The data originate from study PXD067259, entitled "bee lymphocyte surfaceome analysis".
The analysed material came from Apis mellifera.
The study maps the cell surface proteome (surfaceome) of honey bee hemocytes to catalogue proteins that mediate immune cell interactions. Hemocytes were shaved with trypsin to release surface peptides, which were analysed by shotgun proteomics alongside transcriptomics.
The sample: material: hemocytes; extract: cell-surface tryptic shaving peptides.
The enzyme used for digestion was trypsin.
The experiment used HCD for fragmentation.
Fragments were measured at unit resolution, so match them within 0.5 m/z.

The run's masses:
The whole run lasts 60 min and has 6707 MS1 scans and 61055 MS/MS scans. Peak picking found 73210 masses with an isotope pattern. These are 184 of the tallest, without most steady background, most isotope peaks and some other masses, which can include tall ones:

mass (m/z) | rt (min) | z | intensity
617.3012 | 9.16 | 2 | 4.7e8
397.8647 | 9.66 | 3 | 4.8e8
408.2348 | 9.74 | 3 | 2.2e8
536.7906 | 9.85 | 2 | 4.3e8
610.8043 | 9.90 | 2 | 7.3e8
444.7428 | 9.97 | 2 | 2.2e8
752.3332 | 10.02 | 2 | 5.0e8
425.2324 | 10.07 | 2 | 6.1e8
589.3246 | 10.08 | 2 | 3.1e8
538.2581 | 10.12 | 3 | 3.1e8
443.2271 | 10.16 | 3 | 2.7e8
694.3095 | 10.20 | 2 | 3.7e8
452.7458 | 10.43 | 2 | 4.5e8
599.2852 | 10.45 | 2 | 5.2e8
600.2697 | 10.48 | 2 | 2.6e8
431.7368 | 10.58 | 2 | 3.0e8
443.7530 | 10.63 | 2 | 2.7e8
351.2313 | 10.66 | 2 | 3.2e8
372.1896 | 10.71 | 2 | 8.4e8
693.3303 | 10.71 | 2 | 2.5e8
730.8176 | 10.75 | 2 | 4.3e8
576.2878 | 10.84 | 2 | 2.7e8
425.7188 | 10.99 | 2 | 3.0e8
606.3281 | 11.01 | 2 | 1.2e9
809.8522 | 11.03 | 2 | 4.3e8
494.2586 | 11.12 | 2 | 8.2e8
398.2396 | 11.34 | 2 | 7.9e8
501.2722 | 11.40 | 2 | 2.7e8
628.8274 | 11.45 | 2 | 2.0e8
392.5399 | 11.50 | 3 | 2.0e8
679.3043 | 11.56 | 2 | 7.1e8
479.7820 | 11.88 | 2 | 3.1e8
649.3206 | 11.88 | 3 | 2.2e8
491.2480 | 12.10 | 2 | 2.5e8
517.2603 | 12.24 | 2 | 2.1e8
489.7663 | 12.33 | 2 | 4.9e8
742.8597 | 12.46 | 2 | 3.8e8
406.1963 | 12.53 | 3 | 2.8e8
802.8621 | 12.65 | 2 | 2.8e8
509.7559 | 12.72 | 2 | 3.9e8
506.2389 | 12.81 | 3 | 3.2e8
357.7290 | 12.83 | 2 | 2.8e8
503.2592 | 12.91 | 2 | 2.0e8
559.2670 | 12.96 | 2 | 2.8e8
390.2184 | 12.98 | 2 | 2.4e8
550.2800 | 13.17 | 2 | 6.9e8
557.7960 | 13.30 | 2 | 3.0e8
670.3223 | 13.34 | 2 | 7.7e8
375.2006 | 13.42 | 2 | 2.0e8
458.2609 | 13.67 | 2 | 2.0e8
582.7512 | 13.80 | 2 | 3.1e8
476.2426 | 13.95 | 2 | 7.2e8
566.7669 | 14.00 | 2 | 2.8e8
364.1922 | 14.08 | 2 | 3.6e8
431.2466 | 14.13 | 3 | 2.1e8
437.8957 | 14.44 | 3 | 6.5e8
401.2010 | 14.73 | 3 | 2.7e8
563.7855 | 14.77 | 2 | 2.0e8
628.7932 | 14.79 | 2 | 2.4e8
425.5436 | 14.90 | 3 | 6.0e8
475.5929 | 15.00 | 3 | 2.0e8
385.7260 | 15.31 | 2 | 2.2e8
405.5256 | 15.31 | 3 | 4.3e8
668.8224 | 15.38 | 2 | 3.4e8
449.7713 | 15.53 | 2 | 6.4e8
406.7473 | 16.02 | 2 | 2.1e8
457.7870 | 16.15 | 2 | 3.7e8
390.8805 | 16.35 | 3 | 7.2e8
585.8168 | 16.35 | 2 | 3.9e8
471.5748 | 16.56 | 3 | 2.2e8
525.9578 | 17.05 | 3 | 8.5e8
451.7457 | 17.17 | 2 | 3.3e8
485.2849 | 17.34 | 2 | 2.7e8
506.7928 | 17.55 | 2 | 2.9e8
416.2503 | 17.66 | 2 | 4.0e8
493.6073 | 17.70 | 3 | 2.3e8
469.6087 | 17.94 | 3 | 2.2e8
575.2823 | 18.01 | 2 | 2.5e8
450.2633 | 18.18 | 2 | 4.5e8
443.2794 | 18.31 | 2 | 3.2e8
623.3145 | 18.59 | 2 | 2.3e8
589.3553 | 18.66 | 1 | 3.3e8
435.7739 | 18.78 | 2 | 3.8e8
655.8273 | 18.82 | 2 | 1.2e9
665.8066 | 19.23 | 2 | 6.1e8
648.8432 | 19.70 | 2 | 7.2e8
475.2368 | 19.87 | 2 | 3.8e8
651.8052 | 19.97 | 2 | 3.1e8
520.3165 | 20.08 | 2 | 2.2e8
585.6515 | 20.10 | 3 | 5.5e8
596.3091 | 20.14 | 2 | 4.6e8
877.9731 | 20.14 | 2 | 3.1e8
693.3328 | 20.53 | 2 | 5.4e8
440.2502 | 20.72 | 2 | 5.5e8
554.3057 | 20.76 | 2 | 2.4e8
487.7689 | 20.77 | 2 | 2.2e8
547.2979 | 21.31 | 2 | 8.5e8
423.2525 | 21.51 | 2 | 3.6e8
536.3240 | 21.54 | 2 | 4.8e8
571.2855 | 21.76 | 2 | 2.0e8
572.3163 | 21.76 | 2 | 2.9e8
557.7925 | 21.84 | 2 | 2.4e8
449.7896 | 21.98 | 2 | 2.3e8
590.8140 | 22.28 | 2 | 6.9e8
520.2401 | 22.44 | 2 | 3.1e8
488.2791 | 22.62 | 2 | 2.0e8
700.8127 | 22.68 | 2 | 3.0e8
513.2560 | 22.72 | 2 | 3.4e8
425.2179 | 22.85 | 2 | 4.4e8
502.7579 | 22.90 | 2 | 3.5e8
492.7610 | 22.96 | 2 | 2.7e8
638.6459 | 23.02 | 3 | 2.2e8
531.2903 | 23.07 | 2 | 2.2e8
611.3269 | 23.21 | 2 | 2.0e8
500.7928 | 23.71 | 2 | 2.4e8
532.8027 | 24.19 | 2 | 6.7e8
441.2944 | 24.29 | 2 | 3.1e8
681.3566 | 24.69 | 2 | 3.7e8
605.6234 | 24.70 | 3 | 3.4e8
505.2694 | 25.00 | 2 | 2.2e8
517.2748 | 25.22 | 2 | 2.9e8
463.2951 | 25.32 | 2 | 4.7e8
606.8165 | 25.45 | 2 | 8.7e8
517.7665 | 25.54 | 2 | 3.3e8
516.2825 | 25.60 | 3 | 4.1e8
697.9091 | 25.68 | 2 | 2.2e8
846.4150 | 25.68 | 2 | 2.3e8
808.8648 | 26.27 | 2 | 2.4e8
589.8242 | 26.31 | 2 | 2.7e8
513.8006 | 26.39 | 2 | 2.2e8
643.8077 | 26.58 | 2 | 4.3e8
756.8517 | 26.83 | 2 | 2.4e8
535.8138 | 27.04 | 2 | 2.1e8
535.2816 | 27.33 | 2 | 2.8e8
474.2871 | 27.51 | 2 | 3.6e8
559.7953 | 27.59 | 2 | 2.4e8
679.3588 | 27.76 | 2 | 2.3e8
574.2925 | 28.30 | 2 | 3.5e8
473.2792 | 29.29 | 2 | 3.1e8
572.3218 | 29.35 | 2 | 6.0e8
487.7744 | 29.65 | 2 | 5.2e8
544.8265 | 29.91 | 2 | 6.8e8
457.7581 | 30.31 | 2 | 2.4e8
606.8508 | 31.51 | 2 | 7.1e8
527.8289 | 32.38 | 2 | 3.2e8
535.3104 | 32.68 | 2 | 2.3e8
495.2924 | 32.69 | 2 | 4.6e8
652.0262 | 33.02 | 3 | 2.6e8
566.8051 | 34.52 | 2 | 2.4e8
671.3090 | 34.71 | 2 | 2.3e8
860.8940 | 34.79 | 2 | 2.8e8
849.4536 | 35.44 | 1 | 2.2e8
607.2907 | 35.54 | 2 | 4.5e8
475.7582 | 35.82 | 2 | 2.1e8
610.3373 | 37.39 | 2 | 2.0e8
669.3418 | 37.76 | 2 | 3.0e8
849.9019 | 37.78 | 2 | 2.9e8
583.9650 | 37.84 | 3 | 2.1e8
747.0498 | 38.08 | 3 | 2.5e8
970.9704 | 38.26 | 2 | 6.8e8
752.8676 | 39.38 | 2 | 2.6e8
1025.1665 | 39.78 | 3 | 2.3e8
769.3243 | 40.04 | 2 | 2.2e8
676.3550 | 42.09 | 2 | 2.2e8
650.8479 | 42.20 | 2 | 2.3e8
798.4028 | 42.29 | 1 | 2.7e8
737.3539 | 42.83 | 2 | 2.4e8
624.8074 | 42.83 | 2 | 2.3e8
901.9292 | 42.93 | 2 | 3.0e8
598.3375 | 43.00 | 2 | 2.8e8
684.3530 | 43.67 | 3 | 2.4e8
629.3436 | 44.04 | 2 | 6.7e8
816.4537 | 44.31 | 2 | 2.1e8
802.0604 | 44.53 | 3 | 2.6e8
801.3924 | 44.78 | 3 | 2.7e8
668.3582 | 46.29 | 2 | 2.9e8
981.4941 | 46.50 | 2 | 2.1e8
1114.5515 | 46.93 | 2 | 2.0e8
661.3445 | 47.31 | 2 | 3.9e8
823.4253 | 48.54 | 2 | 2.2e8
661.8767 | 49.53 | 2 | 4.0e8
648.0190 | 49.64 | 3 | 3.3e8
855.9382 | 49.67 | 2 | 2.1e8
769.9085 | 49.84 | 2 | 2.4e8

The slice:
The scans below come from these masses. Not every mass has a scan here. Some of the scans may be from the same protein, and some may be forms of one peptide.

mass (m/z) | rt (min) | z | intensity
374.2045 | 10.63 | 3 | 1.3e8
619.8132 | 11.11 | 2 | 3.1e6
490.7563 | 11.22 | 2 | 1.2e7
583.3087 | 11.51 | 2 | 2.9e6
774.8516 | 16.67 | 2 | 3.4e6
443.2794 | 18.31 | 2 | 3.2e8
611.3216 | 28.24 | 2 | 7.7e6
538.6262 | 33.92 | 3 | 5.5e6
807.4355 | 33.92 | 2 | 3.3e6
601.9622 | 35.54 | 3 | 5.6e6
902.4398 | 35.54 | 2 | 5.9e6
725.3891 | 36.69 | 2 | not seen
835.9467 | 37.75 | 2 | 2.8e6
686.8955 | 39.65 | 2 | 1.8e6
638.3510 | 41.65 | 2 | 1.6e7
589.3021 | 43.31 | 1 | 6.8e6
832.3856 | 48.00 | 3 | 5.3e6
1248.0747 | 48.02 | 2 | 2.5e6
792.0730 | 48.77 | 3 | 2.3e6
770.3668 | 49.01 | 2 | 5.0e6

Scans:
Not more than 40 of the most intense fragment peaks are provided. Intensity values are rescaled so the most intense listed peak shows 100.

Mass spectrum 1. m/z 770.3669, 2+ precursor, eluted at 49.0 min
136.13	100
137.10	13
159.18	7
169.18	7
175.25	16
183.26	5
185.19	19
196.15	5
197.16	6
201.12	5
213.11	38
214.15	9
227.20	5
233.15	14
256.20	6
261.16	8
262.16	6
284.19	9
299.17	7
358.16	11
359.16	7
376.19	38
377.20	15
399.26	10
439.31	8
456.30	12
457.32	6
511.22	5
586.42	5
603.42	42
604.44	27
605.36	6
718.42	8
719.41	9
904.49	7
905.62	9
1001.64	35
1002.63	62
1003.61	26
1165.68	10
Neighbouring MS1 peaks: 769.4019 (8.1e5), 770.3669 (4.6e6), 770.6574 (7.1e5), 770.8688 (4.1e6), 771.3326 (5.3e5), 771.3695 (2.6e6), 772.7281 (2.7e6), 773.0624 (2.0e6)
What each peak is: 175.25 = y1 +R, 456.30 = y4 +PAL, 603.42 = y5 +F, 718.42 = y6 +D, 904.49 = y7 +W, 1001.64 = y8 +P, 213.11 = b2 +DP, 376.19 = b3 +Y, 439.31 = y4-NH3, 586.42 = y5-NH3, 196.15 = b2-NH3, 358.16 = b3-H2O, 185.19 = a2, 511.22 = a4, 136.13 = Y immonium, 159.18 = W immonium
Peptide matches:
1) DPYYPWDFPALR (99%)

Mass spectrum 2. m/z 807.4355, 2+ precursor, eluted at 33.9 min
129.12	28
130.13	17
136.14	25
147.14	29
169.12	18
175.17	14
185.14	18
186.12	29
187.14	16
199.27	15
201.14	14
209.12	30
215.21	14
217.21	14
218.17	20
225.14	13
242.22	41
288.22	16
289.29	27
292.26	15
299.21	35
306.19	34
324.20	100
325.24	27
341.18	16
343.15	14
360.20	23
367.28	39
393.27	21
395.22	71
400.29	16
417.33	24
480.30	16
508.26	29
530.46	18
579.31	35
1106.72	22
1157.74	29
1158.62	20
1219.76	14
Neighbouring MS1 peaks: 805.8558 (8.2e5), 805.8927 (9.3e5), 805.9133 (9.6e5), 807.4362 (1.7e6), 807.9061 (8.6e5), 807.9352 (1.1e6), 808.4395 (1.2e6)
What each peak is: 147.14 = y1 +K, 218.17 = y2 +A, 289.29 = y3 +A, 417.33 = y4 +Q, 530.46 = y5 +L, 1106.72 = y10, 1219.76 = y11 +L, 187.14 = b2 +GE, 324.20 = b3 +H, 395.22 = b4 +A, 508.26 = b5 +L, 579.31 = b6 +A, 129.12 = y1-H2O, 201.14 = y2-NH3, 400.29 = y4-NH3, 169.12 = b2-H2O, 306.19 = b3-H2O, 367.28 = a4, 480.30 = a5, 136.14 = Y immonium
Peptide matches:
1) GEHALAYQTLLQAAK (99%)

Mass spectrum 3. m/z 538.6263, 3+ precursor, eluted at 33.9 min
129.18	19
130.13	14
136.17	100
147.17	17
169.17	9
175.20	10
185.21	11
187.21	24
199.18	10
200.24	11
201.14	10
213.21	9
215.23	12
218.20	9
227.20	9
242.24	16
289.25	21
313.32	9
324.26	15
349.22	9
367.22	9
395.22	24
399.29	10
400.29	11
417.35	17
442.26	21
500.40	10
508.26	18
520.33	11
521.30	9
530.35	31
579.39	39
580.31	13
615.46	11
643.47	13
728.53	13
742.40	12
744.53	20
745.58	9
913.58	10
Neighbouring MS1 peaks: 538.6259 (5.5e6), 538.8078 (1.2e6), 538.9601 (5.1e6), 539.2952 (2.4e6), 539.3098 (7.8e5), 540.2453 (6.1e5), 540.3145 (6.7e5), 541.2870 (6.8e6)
The same neutral mass as scan 2, in a different charge state and at about the same time. Recurring here: that scan's b4, b5, b6, y1, y2, y3, y4 and y5.
What each peak is: 147.17 = y1 +K, 218.20 = y2 +A, 289.25 = y3 +A, 417.35 = y4 +Q, 530.35 = y5 +L, 643.47 = y6 +L, 744.53 = y7 +T, 187.21 = b2 +GE, 324.26 = b3 +H, 395.22 = b4 +A, 508.26 = b5 +L, 579.39 = b6 +A, 742.40 = b7 +Y, 129.18 = y1-H2O, 200.24 = y2-H2O, 399.29 = y4-H2O, 400.29 = y4-NH3, 169.17 = b2-H2O, 367.22 = a4, 136.17 = Y immonium, 580.31 = b6 iso1, 745.58 = y7 iso1
Peptide matches:
1) GEHALAYQTLLQAAK (99%)

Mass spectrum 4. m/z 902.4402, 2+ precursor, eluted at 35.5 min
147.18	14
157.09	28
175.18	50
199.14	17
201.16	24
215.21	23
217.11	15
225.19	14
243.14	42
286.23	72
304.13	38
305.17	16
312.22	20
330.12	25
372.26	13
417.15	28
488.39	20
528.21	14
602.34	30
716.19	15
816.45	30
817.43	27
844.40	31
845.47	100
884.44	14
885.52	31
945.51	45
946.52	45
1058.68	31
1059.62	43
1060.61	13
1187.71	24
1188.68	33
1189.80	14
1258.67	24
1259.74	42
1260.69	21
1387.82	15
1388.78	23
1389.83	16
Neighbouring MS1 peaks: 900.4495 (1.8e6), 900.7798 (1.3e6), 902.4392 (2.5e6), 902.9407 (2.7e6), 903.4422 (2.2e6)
What each peak is: 175.18 = y1 +R, 488.39 = y4 +ANQ, 602.34 = y5 +N, 816.45 = y7 +TL, 945.51 = y8 +E, 1058.68 = y9 +I, 1187.71 = y10 +E, 1258.67 = y11 +A, 304.13 = b3 +SSE, 157.09 = b2-H2O, 528.21 = b5-H2O, 147.18 = a2, 286.23 = b3-H2O or y2-NH3, 417.15 = b4 or y3, 1387.82 = y12 or b13
Peptide matches:
1) SSELEAEIETLNANQR (99%)

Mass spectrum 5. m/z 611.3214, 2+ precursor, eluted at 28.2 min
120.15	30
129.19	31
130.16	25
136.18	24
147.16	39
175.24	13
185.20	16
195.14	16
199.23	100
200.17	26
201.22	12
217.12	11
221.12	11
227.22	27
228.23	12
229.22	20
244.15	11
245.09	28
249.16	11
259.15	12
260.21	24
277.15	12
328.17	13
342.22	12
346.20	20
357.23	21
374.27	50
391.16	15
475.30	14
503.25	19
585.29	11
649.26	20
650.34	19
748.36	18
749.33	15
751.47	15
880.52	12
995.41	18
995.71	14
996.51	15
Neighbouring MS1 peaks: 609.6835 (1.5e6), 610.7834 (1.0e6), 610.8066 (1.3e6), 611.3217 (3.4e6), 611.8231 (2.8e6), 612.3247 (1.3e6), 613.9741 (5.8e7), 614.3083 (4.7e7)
What each peak is: 147.16 = y1 +K, 260.21 = y2 +I, 374.27 = y3 +N, 503.25 = y4 +E, 650.34 = y5 +F, 751.47 = y6 +T, 880.52 = y7 +E, 995.41 = y8 +D, 227.22 = b2 +IL, 342.22 = b3 +D, 129.19 = y1-H2O, 357.23 = y3-NH3, 199.23 = a2, 120.15 = F immonium
Peptide matches:
1) ILDETFENIK (99%)

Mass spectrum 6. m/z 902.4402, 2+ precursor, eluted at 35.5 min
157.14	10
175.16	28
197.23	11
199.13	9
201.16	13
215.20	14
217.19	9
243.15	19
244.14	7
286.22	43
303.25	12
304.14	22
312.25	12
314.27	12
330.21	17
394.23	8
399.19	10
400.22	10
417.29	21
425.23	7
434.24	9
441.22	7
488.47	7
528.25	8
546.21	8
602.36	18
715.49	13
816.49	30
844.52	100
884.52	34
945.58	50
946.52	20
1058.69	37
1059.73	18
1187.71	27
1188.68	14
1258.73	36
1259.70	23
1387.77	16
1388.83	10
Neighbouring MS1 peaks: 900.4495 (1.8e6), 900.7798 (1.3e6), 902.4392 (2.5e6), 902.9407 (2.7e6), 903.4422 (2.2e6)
The same precursor as scan 4 and at about the same time. Shared peaks include scan 4's b3, y4, y5, y7, y8, y9, y10 and y11.
What each peak is: 303.25 = y2 +QR, 488.47 = y4 +AN, 602.36 = y5 +N, 715.49 = y6 +L, 816.49 = y7 +T, 945.58 = y8 +E, 1058.69 = y9 +I, 1187.71 = y10 +E, 1258.73 = y11 +A, 304.14 = b3 +SSE, 546.21 = b5 +LE, 157.14 = b2-H2O, 286.22 = b3-H2O, 399.19 = b4-H2O, 528.25 = b5-H2O, 175.16 = b2 or y1, 417.29 = b4 or y3, 1387.77 = y12 or b13, 946.52 = y8 iso1, 1059.73 = y9 iso1, 1188.68 = y10 iso1, 1259.70 = y11 iso1
Peptide matches:
1) SSELEAEIETLNANQR (99%)

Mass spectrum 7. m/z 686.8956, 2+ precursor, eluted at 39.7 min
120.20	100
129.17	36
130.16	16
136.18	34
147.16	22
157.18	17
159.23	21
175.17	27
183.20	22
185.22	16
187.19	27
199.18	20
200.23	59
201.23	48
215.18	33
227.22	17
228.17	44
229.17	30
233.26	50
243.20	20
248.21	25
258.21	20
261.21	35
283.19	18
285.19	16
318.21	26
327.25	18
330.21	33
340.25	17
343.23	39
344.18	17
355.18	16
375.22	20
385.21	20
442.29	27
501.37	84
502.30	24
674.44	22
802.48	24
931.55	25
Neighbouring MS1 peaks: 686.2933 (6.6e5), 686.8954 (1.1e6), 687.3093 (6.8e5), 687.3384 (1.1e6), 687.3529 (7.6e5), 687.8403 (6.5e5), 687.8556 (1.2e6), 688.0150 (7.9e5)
What each peak is: 147.16 = y1 +K, 248.21 = y2 +T, 501.37 = y5 +PGV, 261.21 = b2 +FL, 318.21 = b3 +G, 129.17 = y1-H2O, 330.21 = y3-NH3, 243.20 = b2-H2O, 233.26 = a2, 502.30 = y5 iso1
Peptide matches:
1) FLGVQVIDPGVTK (75%)
2) another sequence or form (25%)

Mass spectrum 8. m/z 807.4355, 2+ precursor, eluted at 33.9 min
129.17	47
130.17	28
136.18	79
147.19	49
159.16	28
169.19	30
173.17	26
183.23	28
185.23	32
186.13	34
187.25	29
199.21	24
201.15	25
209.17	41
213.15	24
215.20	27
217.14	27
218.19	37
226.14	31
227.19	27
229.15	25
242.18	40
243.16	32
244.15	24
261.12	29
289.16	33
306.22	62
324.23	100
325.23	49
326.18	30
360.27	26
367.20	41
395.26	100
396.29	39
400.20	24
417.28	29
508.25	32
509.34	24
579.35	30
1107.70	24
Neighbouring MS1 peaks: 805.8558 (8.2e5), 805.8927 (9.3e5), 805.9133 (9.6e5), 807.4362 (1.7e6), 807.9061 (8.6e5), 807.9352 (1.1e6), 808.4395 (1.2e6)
Same precursor as scan 2 and at about the same time. Shared peaks include scan 2's b3, b4, b5, b6, y1, y2, y3 and y4.
What each peak is: 147.19 = y1 +K, 218.19 = y2 +A, 289.16 = y3 +A, 417.28 = y4 +Q, 324.23 = b3 +GEH, 395.26 = b4 +A, 508.25 = b5 +L, 579.35 = b6 +A, 129.17 = y1-H2O, 201.15 = y2-NH3, 400.20 = y4-NH3, 169.19 = b2-H2O, 306.22 = b3-H2O, 159.16 = a2, 367.20 = a4, 136.18 = Y immonium
Peptide matches:
1) GEHALAYQTLLQAAK (99%)

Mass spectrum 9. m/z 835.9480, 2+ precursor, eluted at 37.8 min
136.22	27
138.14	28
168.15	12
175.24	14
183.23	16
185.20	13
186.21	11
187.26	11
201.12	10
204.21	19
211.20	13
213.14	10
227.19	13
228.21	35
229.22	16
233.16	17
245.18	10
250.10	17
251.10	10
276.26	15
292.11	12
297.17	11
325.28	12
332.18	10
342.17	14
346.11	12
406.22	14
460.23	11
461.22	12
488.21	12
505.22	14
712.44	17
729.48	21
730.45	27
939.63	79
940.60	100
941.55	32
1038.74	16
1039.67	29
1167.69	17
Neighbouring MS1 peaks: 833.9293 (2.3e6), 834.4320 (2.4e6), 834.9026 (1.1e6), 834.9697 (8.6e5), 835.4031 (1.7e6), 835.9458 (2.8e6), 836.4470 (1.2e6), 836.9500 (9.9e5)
What each peak is: 175.24 = y1 +R, 276.26 = y2 +T, 729.48 = y6, 939.63 = y8 +PI, 1038.74 = y9 +V, 228.21 = b3 +GGI, 342.17 = b4 +N, 505.22 = b5 +Y, 1039.67 = b10, 712.44 = y6-NH3, 211.20 = b3-NH3, 325.28 = b4-NH3, 488.21 = b5-NH3, 136.22 = Y immonium
Peptide matches:
1) GGINYQVPIPINETR (99%)

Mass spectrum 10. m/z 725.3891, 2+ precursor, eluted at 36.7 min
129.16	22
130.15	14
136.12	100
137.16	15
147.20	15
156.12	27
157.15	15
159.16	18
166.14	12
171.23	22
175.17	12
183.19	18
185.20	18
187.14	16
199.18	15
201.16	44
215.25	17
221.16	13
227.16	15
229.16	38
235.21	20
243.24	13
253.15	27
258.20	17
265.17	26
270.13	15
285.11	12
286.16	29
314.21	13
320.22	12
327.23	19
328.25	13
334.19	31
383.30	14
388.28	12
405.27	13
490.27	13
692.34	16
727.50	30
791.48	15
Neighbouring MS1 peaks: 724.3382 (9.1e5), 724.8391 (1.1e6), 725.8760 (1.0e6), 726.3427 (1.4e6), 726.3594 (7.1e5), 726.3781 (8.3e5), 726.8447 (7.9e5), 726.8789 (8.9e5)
What each peak is: no assignments
Peptide matches: unknown

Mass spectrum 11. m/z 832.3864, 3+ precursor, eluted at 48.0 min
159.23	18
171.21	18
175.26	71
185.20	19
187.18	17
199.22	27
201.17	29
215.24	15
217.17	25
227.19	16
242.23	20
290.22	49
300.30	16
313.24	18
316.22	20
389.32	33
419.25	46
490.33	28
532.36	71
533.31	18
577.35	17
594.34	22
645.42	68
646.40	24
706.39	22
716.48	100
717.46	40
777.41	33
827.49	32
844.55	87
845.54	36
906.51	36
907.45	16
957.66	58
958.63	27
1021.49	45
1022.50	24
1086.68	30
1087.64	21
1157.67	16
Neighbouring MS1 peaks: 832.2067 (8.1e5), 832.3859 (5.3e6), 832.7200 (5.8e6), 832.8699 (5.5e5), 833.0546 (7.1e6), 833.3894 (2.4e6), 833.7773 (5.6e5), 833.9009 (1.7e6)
What each peak is: 175.26 = y1 +R, 290.22 = y2 +D, 419.25 = y3 +E, 532.36 = y4 +L, 645.42 = y5 +L, 716.48 = y6 +A, 844.55 = y7 +Q, 957.66 = y8 +L, 1086.68 = y9 +E, 1157.67 = y10 +A, 199.22 = b2 +TP, 490.33 = b4 +YQ, 577.35 = b5 +S, 706.39 = b6 +E, 777.41 = b7 +A, 389.32 = b7^2, 906.51 = b8 +E, 1021.49 = b9 +D, 171.21 = a2, 533.31 = y4 iso1, 646.40 = y5 iso1, 717.46 = y6 iso1, 845.54 = y7 iso1, 907.45 = b8 iso1, 958.63 = y8 iso1, 1022.50 = b9 iso1, 1087.64 = y9 iso1
Peptide matches:
1) TPYQSEAEDTTDAELQALLEDR (99%)

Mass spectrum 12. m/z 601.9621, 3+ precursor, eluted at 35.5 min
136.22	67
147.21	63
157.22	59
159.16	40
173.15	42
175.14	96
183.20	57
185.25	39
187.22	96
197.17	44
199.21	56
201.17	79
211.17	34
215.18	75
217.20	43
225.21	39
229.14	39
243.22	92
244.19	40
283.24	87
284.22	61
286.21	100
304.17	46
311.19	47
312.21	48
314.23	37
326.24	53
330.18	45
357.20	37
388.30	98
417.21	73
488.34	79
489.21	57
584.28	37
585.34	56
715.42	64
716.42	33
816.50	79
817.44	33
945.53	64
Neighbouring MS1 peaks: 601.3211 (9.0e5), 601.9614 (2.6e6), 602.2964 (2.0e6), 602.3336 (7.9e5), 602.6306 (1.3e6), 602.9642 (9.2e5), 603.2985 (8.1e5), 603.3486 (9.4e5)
Same neutral mass as scan 4, in a different charge state and at about the same time. Shared peaks include scan 4's b3, y4, y7 and y8.
What each peak is: 488.34 = y4, 715.42 = y6 +LN, 816.50 = y7 +T, 945.53 = y8 +E, 304.17 = b3 +SSE, 147.21 = a2, 175.14 = y1 or b2, 417.21 = b4 or y3, 716.42 = y6 iso1, 817.44 = y7 iso1
Peptide matches:
1) SSELEAEIETLNANQR (90%)

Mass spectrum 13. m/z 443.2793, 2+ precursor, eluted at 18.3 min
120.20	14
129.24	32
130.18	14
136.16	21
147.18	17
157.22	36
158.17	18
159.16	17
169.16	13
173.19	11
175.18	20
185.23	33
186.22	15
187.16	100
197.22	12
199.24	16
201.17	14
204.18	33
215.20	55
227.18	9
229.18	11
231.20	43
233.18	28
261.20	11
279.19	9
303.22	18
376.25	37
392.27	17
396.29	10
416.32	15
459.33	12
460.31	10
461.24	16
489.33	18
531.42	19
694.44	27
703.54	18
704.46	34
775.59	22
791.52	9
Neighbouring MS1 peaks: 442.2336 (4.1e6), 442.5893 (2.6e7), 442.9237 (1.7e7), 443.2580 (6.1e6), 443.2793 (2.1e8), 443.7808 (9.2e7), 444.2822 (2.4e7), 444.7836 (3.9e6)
What each peak is: 147.18 = y1 +K, 459.33 = y4 +SKP, 129.24 = y1-H2O, 227.18 = y2-NH3
Peptide matches:
1) KAQVSKPK (40%)
2) another sequence or form (60%)

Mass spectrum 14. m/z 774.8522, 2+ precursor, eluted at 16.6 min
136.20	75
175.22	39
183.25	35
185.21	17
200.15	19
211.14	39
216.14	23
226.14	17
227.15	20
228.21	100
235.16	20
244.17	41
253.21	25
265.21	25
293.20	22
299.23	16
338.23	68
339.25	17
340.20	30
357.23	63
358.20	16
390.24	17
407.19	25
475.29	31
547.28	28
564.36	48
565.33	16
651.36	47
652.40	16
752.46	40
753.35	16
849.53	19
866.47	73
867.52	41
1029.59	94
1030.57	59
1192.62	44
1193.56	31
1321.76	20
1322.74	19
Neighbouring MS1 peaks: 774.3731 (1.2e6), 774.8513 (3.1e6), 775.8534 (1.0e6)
What each peak is: 175.22 = y1 +R, 338.23 = y2 +Y, 564.36 = y4 +PE, 651.36 = y5 +S, 752.46 = y6 +T, 866.47 = y7 +N, 1029.59 = y8 +Y, 1192.62 = y9 +Y, 1321.76 = y10 +E, 228.21 = b2 +LN, 357.23 = b3 +E, 547.28 = y4-NH3, 849.53 = y7-NH3, 211.14 = b2-NH3, 340.20 = b3-NH3, 200.15 = a2, 136.20 = Y immonium, 358.20 = b3 iso1, 565.33 = y4 iso1, 652.40 = y5 iso1, 753.35 = y6 iso1, 867.52 = y7 iso1, 1030.57 = y8 iso1, 1193.56 = y9 iso1, 1322.74 = y10 iso1
Peptide matches:
1) LNEYYNTSPEYR (99%)

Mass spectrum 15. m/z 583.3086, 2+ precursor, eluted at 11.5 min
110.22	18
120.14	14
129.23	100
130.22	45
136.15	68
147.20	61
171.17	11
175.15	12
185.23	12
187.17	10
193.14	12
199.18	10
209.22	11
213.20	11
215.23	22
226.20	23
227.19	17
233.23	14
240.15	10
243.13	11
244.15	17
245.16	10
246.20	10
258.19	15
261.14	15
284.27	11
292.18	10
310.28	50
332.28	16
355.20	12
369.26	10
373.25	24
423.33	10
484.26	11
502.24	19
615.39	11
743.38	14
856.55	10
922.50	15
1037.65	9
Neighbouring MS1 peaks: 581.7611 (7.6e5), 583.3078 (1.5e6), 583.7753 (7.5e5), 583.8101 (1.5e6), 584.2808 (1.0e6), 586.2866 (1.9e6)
What each peak is: 147.20 = y1 +K, 310.28 = y2 +Y, 423.33 = y3 +I, 922.50 = y7, 1037.65 = y8 +D, 244.15 = b2 +KD, 373.25 = b3 +E, 743.38 = b6 +QEL, 856.55 = b7 +I, 129.23 = y1-H2O, 292.18 = y2-H2O, 226.20 = b2-H2O, 355.20 = b3-H2O, 484.26 = b4-NH3, 136.15 = Y immonium
Peptide matches:
1) KDEQELIYK (99%)

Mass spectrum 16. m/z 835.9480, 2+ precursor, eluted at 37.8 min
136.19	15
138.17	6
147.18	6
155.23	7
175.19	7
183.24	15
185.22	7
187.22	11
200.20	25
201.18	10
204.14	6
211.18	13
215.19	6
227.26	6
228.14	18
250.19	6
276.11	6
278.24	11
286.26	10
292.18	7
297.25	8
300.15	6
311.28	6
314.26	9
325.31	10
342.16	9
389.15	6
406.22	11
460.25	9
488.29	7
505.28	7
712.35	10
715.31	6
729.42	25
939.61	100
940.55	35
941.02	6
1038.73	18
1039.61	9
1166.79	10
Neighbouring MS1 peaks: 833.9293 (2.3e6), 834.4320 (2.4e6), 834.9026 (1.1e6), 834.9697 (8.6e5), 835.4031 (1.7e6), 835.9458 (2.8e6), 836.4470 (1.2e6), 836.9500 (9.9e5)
Same precursor as scan 9 and at about the same time. Shared peaks include that scan's b4, b5, b10, y1, y2, y6, y8 and y9.
What each peak is: 175.19 = y1 +R, 276.11 = y2 +T, 729.42 = y6, 939.61 = y8 +PI, 1038.73 = y9 +V, 1166.79 = y10 +Q, 228.14 = b3 +GGI, 342.16 = b4 +N, 505.28 = b5 +Y, 1039.61 = b10, 712.35 = y6-NH3, 211.18 = b3-NH3, 325.31 = b4-NH3, 488.29 = b5-NH3, 715.31 = b7-NH3, 200.20 = a3, 314.26 = a4, 136.19 = Y immonium, 940.55 = y8 iso1
Peptide matches:
1) GGINYQVPIPINETR (99%)

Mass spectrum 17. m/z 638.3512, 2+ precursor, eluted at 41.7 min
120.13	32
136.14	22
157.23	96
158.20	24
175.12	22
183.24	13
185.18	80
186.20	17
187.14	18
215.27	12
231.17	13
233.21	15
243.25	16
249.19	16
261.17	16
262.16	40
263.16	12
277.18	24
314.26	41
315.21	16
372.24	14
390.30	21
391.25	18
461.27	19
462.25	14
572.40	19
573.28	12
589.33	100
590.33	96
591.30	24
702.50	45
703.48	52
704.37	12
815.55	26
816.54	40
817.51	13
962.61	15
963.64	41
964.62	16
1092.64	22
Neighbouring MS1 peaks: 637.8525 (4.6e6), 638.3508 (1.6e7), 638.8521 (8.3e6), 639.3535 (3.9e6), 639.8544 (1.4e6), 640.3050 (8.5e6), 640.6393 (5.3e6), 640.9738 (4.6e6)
What each peak is: 175.12 = y1 +R, 262.16 = y2 +S, 391.25 = y3 +E, 589.33 = y5 +PT, 702.50 = y6 +L, 815.55 = y7 +L, 962.61 = y8 +F, 185.18 = b2 +AL, 314.26 = b3 +E, 461.27 = b4 +F, 572.40 = y5-NH3, 157.23 = a2, 120.13 = F immonium
Peptide matches:
1) ALEFLLPTESR (99%)

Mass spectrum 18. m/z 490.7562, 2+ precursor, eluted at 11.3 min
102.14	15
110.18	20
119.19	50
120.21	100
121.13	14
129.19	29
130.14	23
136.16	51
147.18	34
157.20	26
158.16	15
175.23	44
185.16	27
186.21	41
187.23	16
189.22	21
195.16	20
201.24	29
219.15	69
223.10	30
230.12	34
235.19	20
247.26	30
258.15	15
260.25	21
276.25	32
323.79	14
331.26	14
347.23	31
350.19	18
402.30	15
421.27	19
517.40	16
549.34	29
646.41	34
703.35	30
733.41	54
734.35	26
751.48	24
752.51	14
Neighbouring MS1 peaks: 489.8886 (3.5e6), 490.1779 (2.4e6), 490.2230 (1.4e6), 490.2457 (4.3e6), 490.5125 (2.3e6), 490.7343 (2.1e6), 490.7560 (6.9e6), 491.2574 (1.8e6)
What each peak is: 147.18 = y1 +K, 260.25 = y2 +L, 331.26 = y3 +A, 402.30 = y4 +A, 517.40 = y5 +D, 751.48 = y7 +AY, 230.12 = b2 +TQ, 129.19 = y1-H2O, 703.35 = b7-H2O, 136.16 = Y immonium, 752.51 = y7 iso1
Peptide matches:
1) TQAYDAALK (99%)

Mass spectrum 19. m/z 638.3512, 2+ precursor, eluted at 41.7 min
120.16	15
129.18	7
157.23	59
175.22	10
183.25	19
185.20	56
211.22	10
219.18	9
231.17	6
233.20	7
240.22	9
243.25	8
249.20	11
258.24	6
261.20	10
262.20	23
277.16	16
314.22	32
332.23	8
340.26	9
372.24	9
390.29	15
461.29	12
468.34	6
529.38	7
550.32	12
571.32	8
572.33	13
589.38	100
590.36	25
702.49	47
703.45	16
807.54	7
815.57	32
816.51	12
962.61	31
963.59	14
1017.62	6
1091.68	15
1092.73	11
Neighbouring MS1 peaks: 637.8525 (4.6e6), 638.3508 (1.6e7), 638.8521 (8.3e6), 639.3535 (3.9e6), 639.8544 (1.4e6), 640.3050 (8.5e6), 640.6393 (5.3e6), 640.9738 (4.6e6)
The same precursor as scan 17 and at about the same time. Shared peaks include that scan's b3, b4, y1, y2, y5, y6, y7 and y8.
What each peak is: 175.22 = y1 +R, 262.20 = y2 +S, 589.38 = y5 +PTE, 702.49 = y6 +L, 815.57 = y7 +L, 962.61 = y8 +F, 1091.68 = y9 +E, 185.20 = b2 +AL, 314.22 = b3 +E, 461.29 = b4 +F, 571.32 = y5-H2O, 572.33 = y5-NH3, 157.23 = a2, 120.16 = F immonium, 590.36 = y5 iso1, 703.45 = y6 iso1, 816.51 = y7 iso1, 963.59 = y8 iso1, 1092.73 = y9 iso1
Peptide matches:
1) ALEFLLPTESR (99%)

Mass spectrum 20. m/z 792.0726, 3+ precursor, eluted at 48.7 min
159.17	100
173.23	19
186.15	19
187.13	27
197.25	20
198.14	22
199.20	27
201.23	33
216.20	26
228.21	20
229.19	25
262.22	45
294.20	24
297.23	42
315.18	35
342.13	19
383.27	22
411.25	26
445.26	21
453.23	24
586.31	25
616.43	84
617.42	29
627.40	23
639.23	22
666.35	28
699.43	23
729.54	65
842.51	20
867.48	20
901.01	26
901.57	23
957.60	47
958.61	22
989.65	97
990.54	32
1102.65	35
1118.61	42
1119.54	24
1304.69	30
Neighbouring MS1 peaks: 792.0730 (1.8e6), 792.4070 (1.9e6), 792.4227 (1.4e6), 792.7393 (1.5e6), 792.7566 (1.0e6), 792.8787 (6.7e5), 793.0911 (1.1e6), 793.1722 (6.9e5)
What each peak is: 445.26 = y4, 616.43 = y6 +GN, 729.54 = y7 +L, 957.60 = y9 +DI, 173.23 = b2 +AT, 666.35 = b6, 989.65 = b9 +PPE, 1118.61 = b10 +E, 1304.69 = b11 +W, 383.27 = b4-NH3, 842.51 = y8 or b8-H2O, 159.17 = W immonium, 617.42 = y6 iso1, 958.61 = y9 iso1, 990.54 = b9 iso1, 1119.54 = b10 iso1
Peptide matches:
1) ATLNEHPPEEWIDILGNGQLK (99%)

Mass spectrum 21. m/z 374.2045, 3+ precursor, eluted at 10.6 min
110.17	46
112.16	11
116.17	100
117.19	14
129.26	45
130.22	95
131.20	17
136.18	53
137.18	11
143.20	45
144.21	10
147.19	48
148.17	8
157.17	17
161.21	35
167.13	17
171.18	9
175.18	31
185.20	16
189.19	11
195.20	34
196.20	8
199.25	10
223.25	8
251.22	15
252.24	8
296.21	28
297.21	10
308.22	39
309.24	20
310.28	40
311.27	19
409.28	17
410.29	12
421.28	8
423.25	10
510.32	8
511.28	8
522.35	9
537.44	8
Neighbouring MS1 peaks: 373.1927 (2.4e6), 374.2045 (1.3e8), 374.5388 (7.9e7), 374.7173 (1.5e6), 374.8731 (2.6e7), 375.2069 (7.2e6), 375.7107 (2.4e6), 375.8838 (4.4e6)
What each peak is: 175.18 = y1 +R, 423.25 = y7^2, 195.20 = b3^2 or y3^2
Peptide matches:
1) KFIDLDDVR (60%)
2) STTTGHLIYK (5%)
3) another sequence or form (35%)

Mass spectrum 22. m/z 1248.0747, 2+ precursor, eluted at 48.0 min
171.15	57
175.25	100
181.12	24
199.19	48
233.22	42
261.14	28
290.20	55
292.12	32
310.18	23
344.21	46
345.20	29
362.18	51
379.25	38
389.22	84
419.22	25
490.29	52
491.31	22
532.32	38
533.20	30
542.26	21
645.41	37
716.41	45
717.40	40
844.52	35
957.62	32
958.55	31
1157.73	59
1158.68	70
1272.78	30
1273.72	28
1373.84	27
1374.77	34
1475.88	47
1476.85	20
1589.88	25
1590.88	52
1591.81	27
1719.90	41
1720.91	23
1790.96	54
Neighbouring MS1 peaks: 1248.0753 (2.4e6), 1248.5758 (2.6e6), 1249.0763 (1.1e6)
The same neutral mass as scan 11, at another charge and at about the same time. Recurring here: scan 11's y2, y3, y4, y5, y6, y7, y8 and y10.
What each peak is: 175.25 = y1 +R, 290.20 = y2 +D, 419.22 = y3 +E, 532.32 = y4 +L, 645.41 = y5 +L, 716.41 = y6 +A, 844.52 = y7 +Q, 957.62 = y8 +L, 1157.73 = y10 +AE, 1272.78 = y11 +D, 1373.84 = y12 +T, 1589.88 = y14 +DT, 199.19 = b2 +TP, 362.18 = b3 +Y, 490.29 = b4 +Q, 181.12 = b2-H2O, 344.21 = b3-H2O, 171.15 = a2, 491.31 = b4 iso1, 1273.72 = y11 iso1
Peptide matches:
1) TPYQSEAEDTTDAELQALLEDR (99%)

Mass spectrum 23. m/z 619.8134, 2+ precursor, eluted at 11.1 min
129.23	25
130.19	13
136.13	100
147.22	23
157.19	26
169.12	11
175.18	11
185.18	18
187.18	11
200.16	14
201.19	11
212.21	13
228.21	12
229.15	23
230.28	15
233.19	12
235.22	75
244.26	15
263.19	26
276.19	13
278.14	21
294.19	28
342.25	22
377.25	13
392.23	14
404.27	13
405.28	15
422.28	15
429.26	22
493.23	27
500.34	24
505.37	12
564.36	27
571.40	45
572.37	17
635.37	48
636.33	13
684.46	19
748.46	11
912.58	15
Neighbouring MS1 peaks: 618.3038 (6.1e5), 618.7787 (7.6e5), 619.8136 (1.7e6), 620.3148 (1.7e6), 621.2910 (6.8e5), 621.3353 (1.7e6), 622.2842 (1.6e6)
What each peak is: 147.22 = y1 +K, 294.19 = y2 +M[+15.9949], 422.28 = y3 +Q, 493.23 = y4 +A, 564.36 = y5 +A, 635.37 = y6 +A, 748.46 = y7 +L, 263.19 = b2 +VY, 377.25 = b3 +N, 129.23 = y1-H2O, 276.19 = y2-H2O, 404.27 = y3-H2O, 405.28 = y3-NH3, 235.22 = a2, 136.13 = Y immonium, 636.33 = y6 iso1
Peptide matches:
1) VYNNLAAAQM[+15.9949]K (99%)

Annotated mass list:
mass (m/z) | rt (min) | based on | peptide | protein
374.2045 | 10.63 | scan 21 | KFIDLDDVR (uncertain) | Transcription initiation factor TFIID subunit 9 isoform X1 (A0A7M7MNZ2), if the peptide is right
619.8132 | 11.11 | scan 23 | VYNNLAAAQM[+15.9949]K | peptidylprolyl isomerase (A0A7M7MQV9)
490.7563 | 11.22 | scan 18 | TQAYDAALK | peptidylprolyl isomerase (A0A7M7MQV9)
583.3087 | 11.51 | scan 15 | KDEQELIYK | 28S ribosomal protein S7, mitochondrial isoform X1 (A0A7M7GR82)
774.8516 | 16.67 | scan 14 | LNEYYNTSPEYR | 28S ribosomal protein S7, mitochondrial isoform X1 (A0A7M7GR82)
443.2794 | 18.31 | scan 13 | KAQVSKPK (only a guess) | Transcription initiation factor TFIID subunit 9 isoform X1 (A0A7M7MNZ2), if the peptide is right
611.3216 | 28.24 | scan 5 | ILDETFENIK | 28S ribosomal protein S7, mitochondrial isoform X1 (A0A7M7GR82)
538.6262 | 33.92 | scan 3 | GEHALAYQTLLQAAK | peptidylprolyl isomerase (A0A7M7MQV9)
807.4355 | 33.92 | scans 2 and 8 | GEHALAYQTLLQAAK | peptidylprolyl isomerase (A0A7M7MQV9)
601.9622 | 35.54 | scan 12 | SSELEAEIETLNANQR | peptidylprolyl isomerase (A0A7M7MQV9)
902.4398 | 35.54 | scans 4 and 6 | SSELEAEIETLNANQR | peptidylprolyl isomerase (A0A7M7MQV9)
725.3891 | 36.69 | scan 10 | no label | -
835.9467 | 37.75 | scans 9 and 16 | GGINYQVPIPINETR | 28S ribosomal protein S7, mitochondrial isoform X1 (A0A7M7GR82)
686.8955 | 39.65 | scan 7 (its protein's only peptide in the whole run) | FLGVQVIDPGVTK (uncertain) | Probable cytochrome P450 6a13 (A0A7M7L4R6), if the peptide is right (rests on one peptide)
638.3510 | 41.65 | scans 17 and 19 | ALEFLLPTESR | peptidylprolyl isomerase (A0A7M7MQV9)
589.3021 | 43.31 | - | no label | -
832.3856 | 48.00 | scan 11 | TPYQSEAEDTTDAELQALLEDR | peptidylprolyl isomerase (A0A7M7MQV9)
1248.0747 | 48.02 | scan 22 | TPYQSEAEDTTDAELQALLEDR | peptidylprolyl isomerase (A0A7M7MQV9)
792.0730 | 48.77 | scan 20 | ATLNEHPPEEWIDILGNGQLK | peptidylprolyl isomerase (A0A7M7MQV9)
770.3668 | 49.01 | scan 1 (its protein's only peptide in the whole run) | DPYYPWDFPALR | NADH dehydrogenase [ubiquinone] 1 beta subcomplex subunit 8, mitochondrial (A0A7M7RA52) (rests on one peptide)

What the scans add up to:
- Scans 2, 3, 4, 6, 8, 11, 12, 17, 18, 19, 20, 22 and 23: 7 peptides of peptidylprolyl isomerase (LOC550701, A0A7M7MQV9). These scans cover residues 43-63, 161-176, 206-238, 241-260 and 287-301 of its 382 residues.
- Scans 5, 9, 14, 15 and 16: 4 peptides of 28S ribosomal protein S7, mitochondrial isoform X1 (724125, A0A7M7GR82). These scans cover residues 40-48, 96-105, 109-120 and 150-164 of its 227 residues.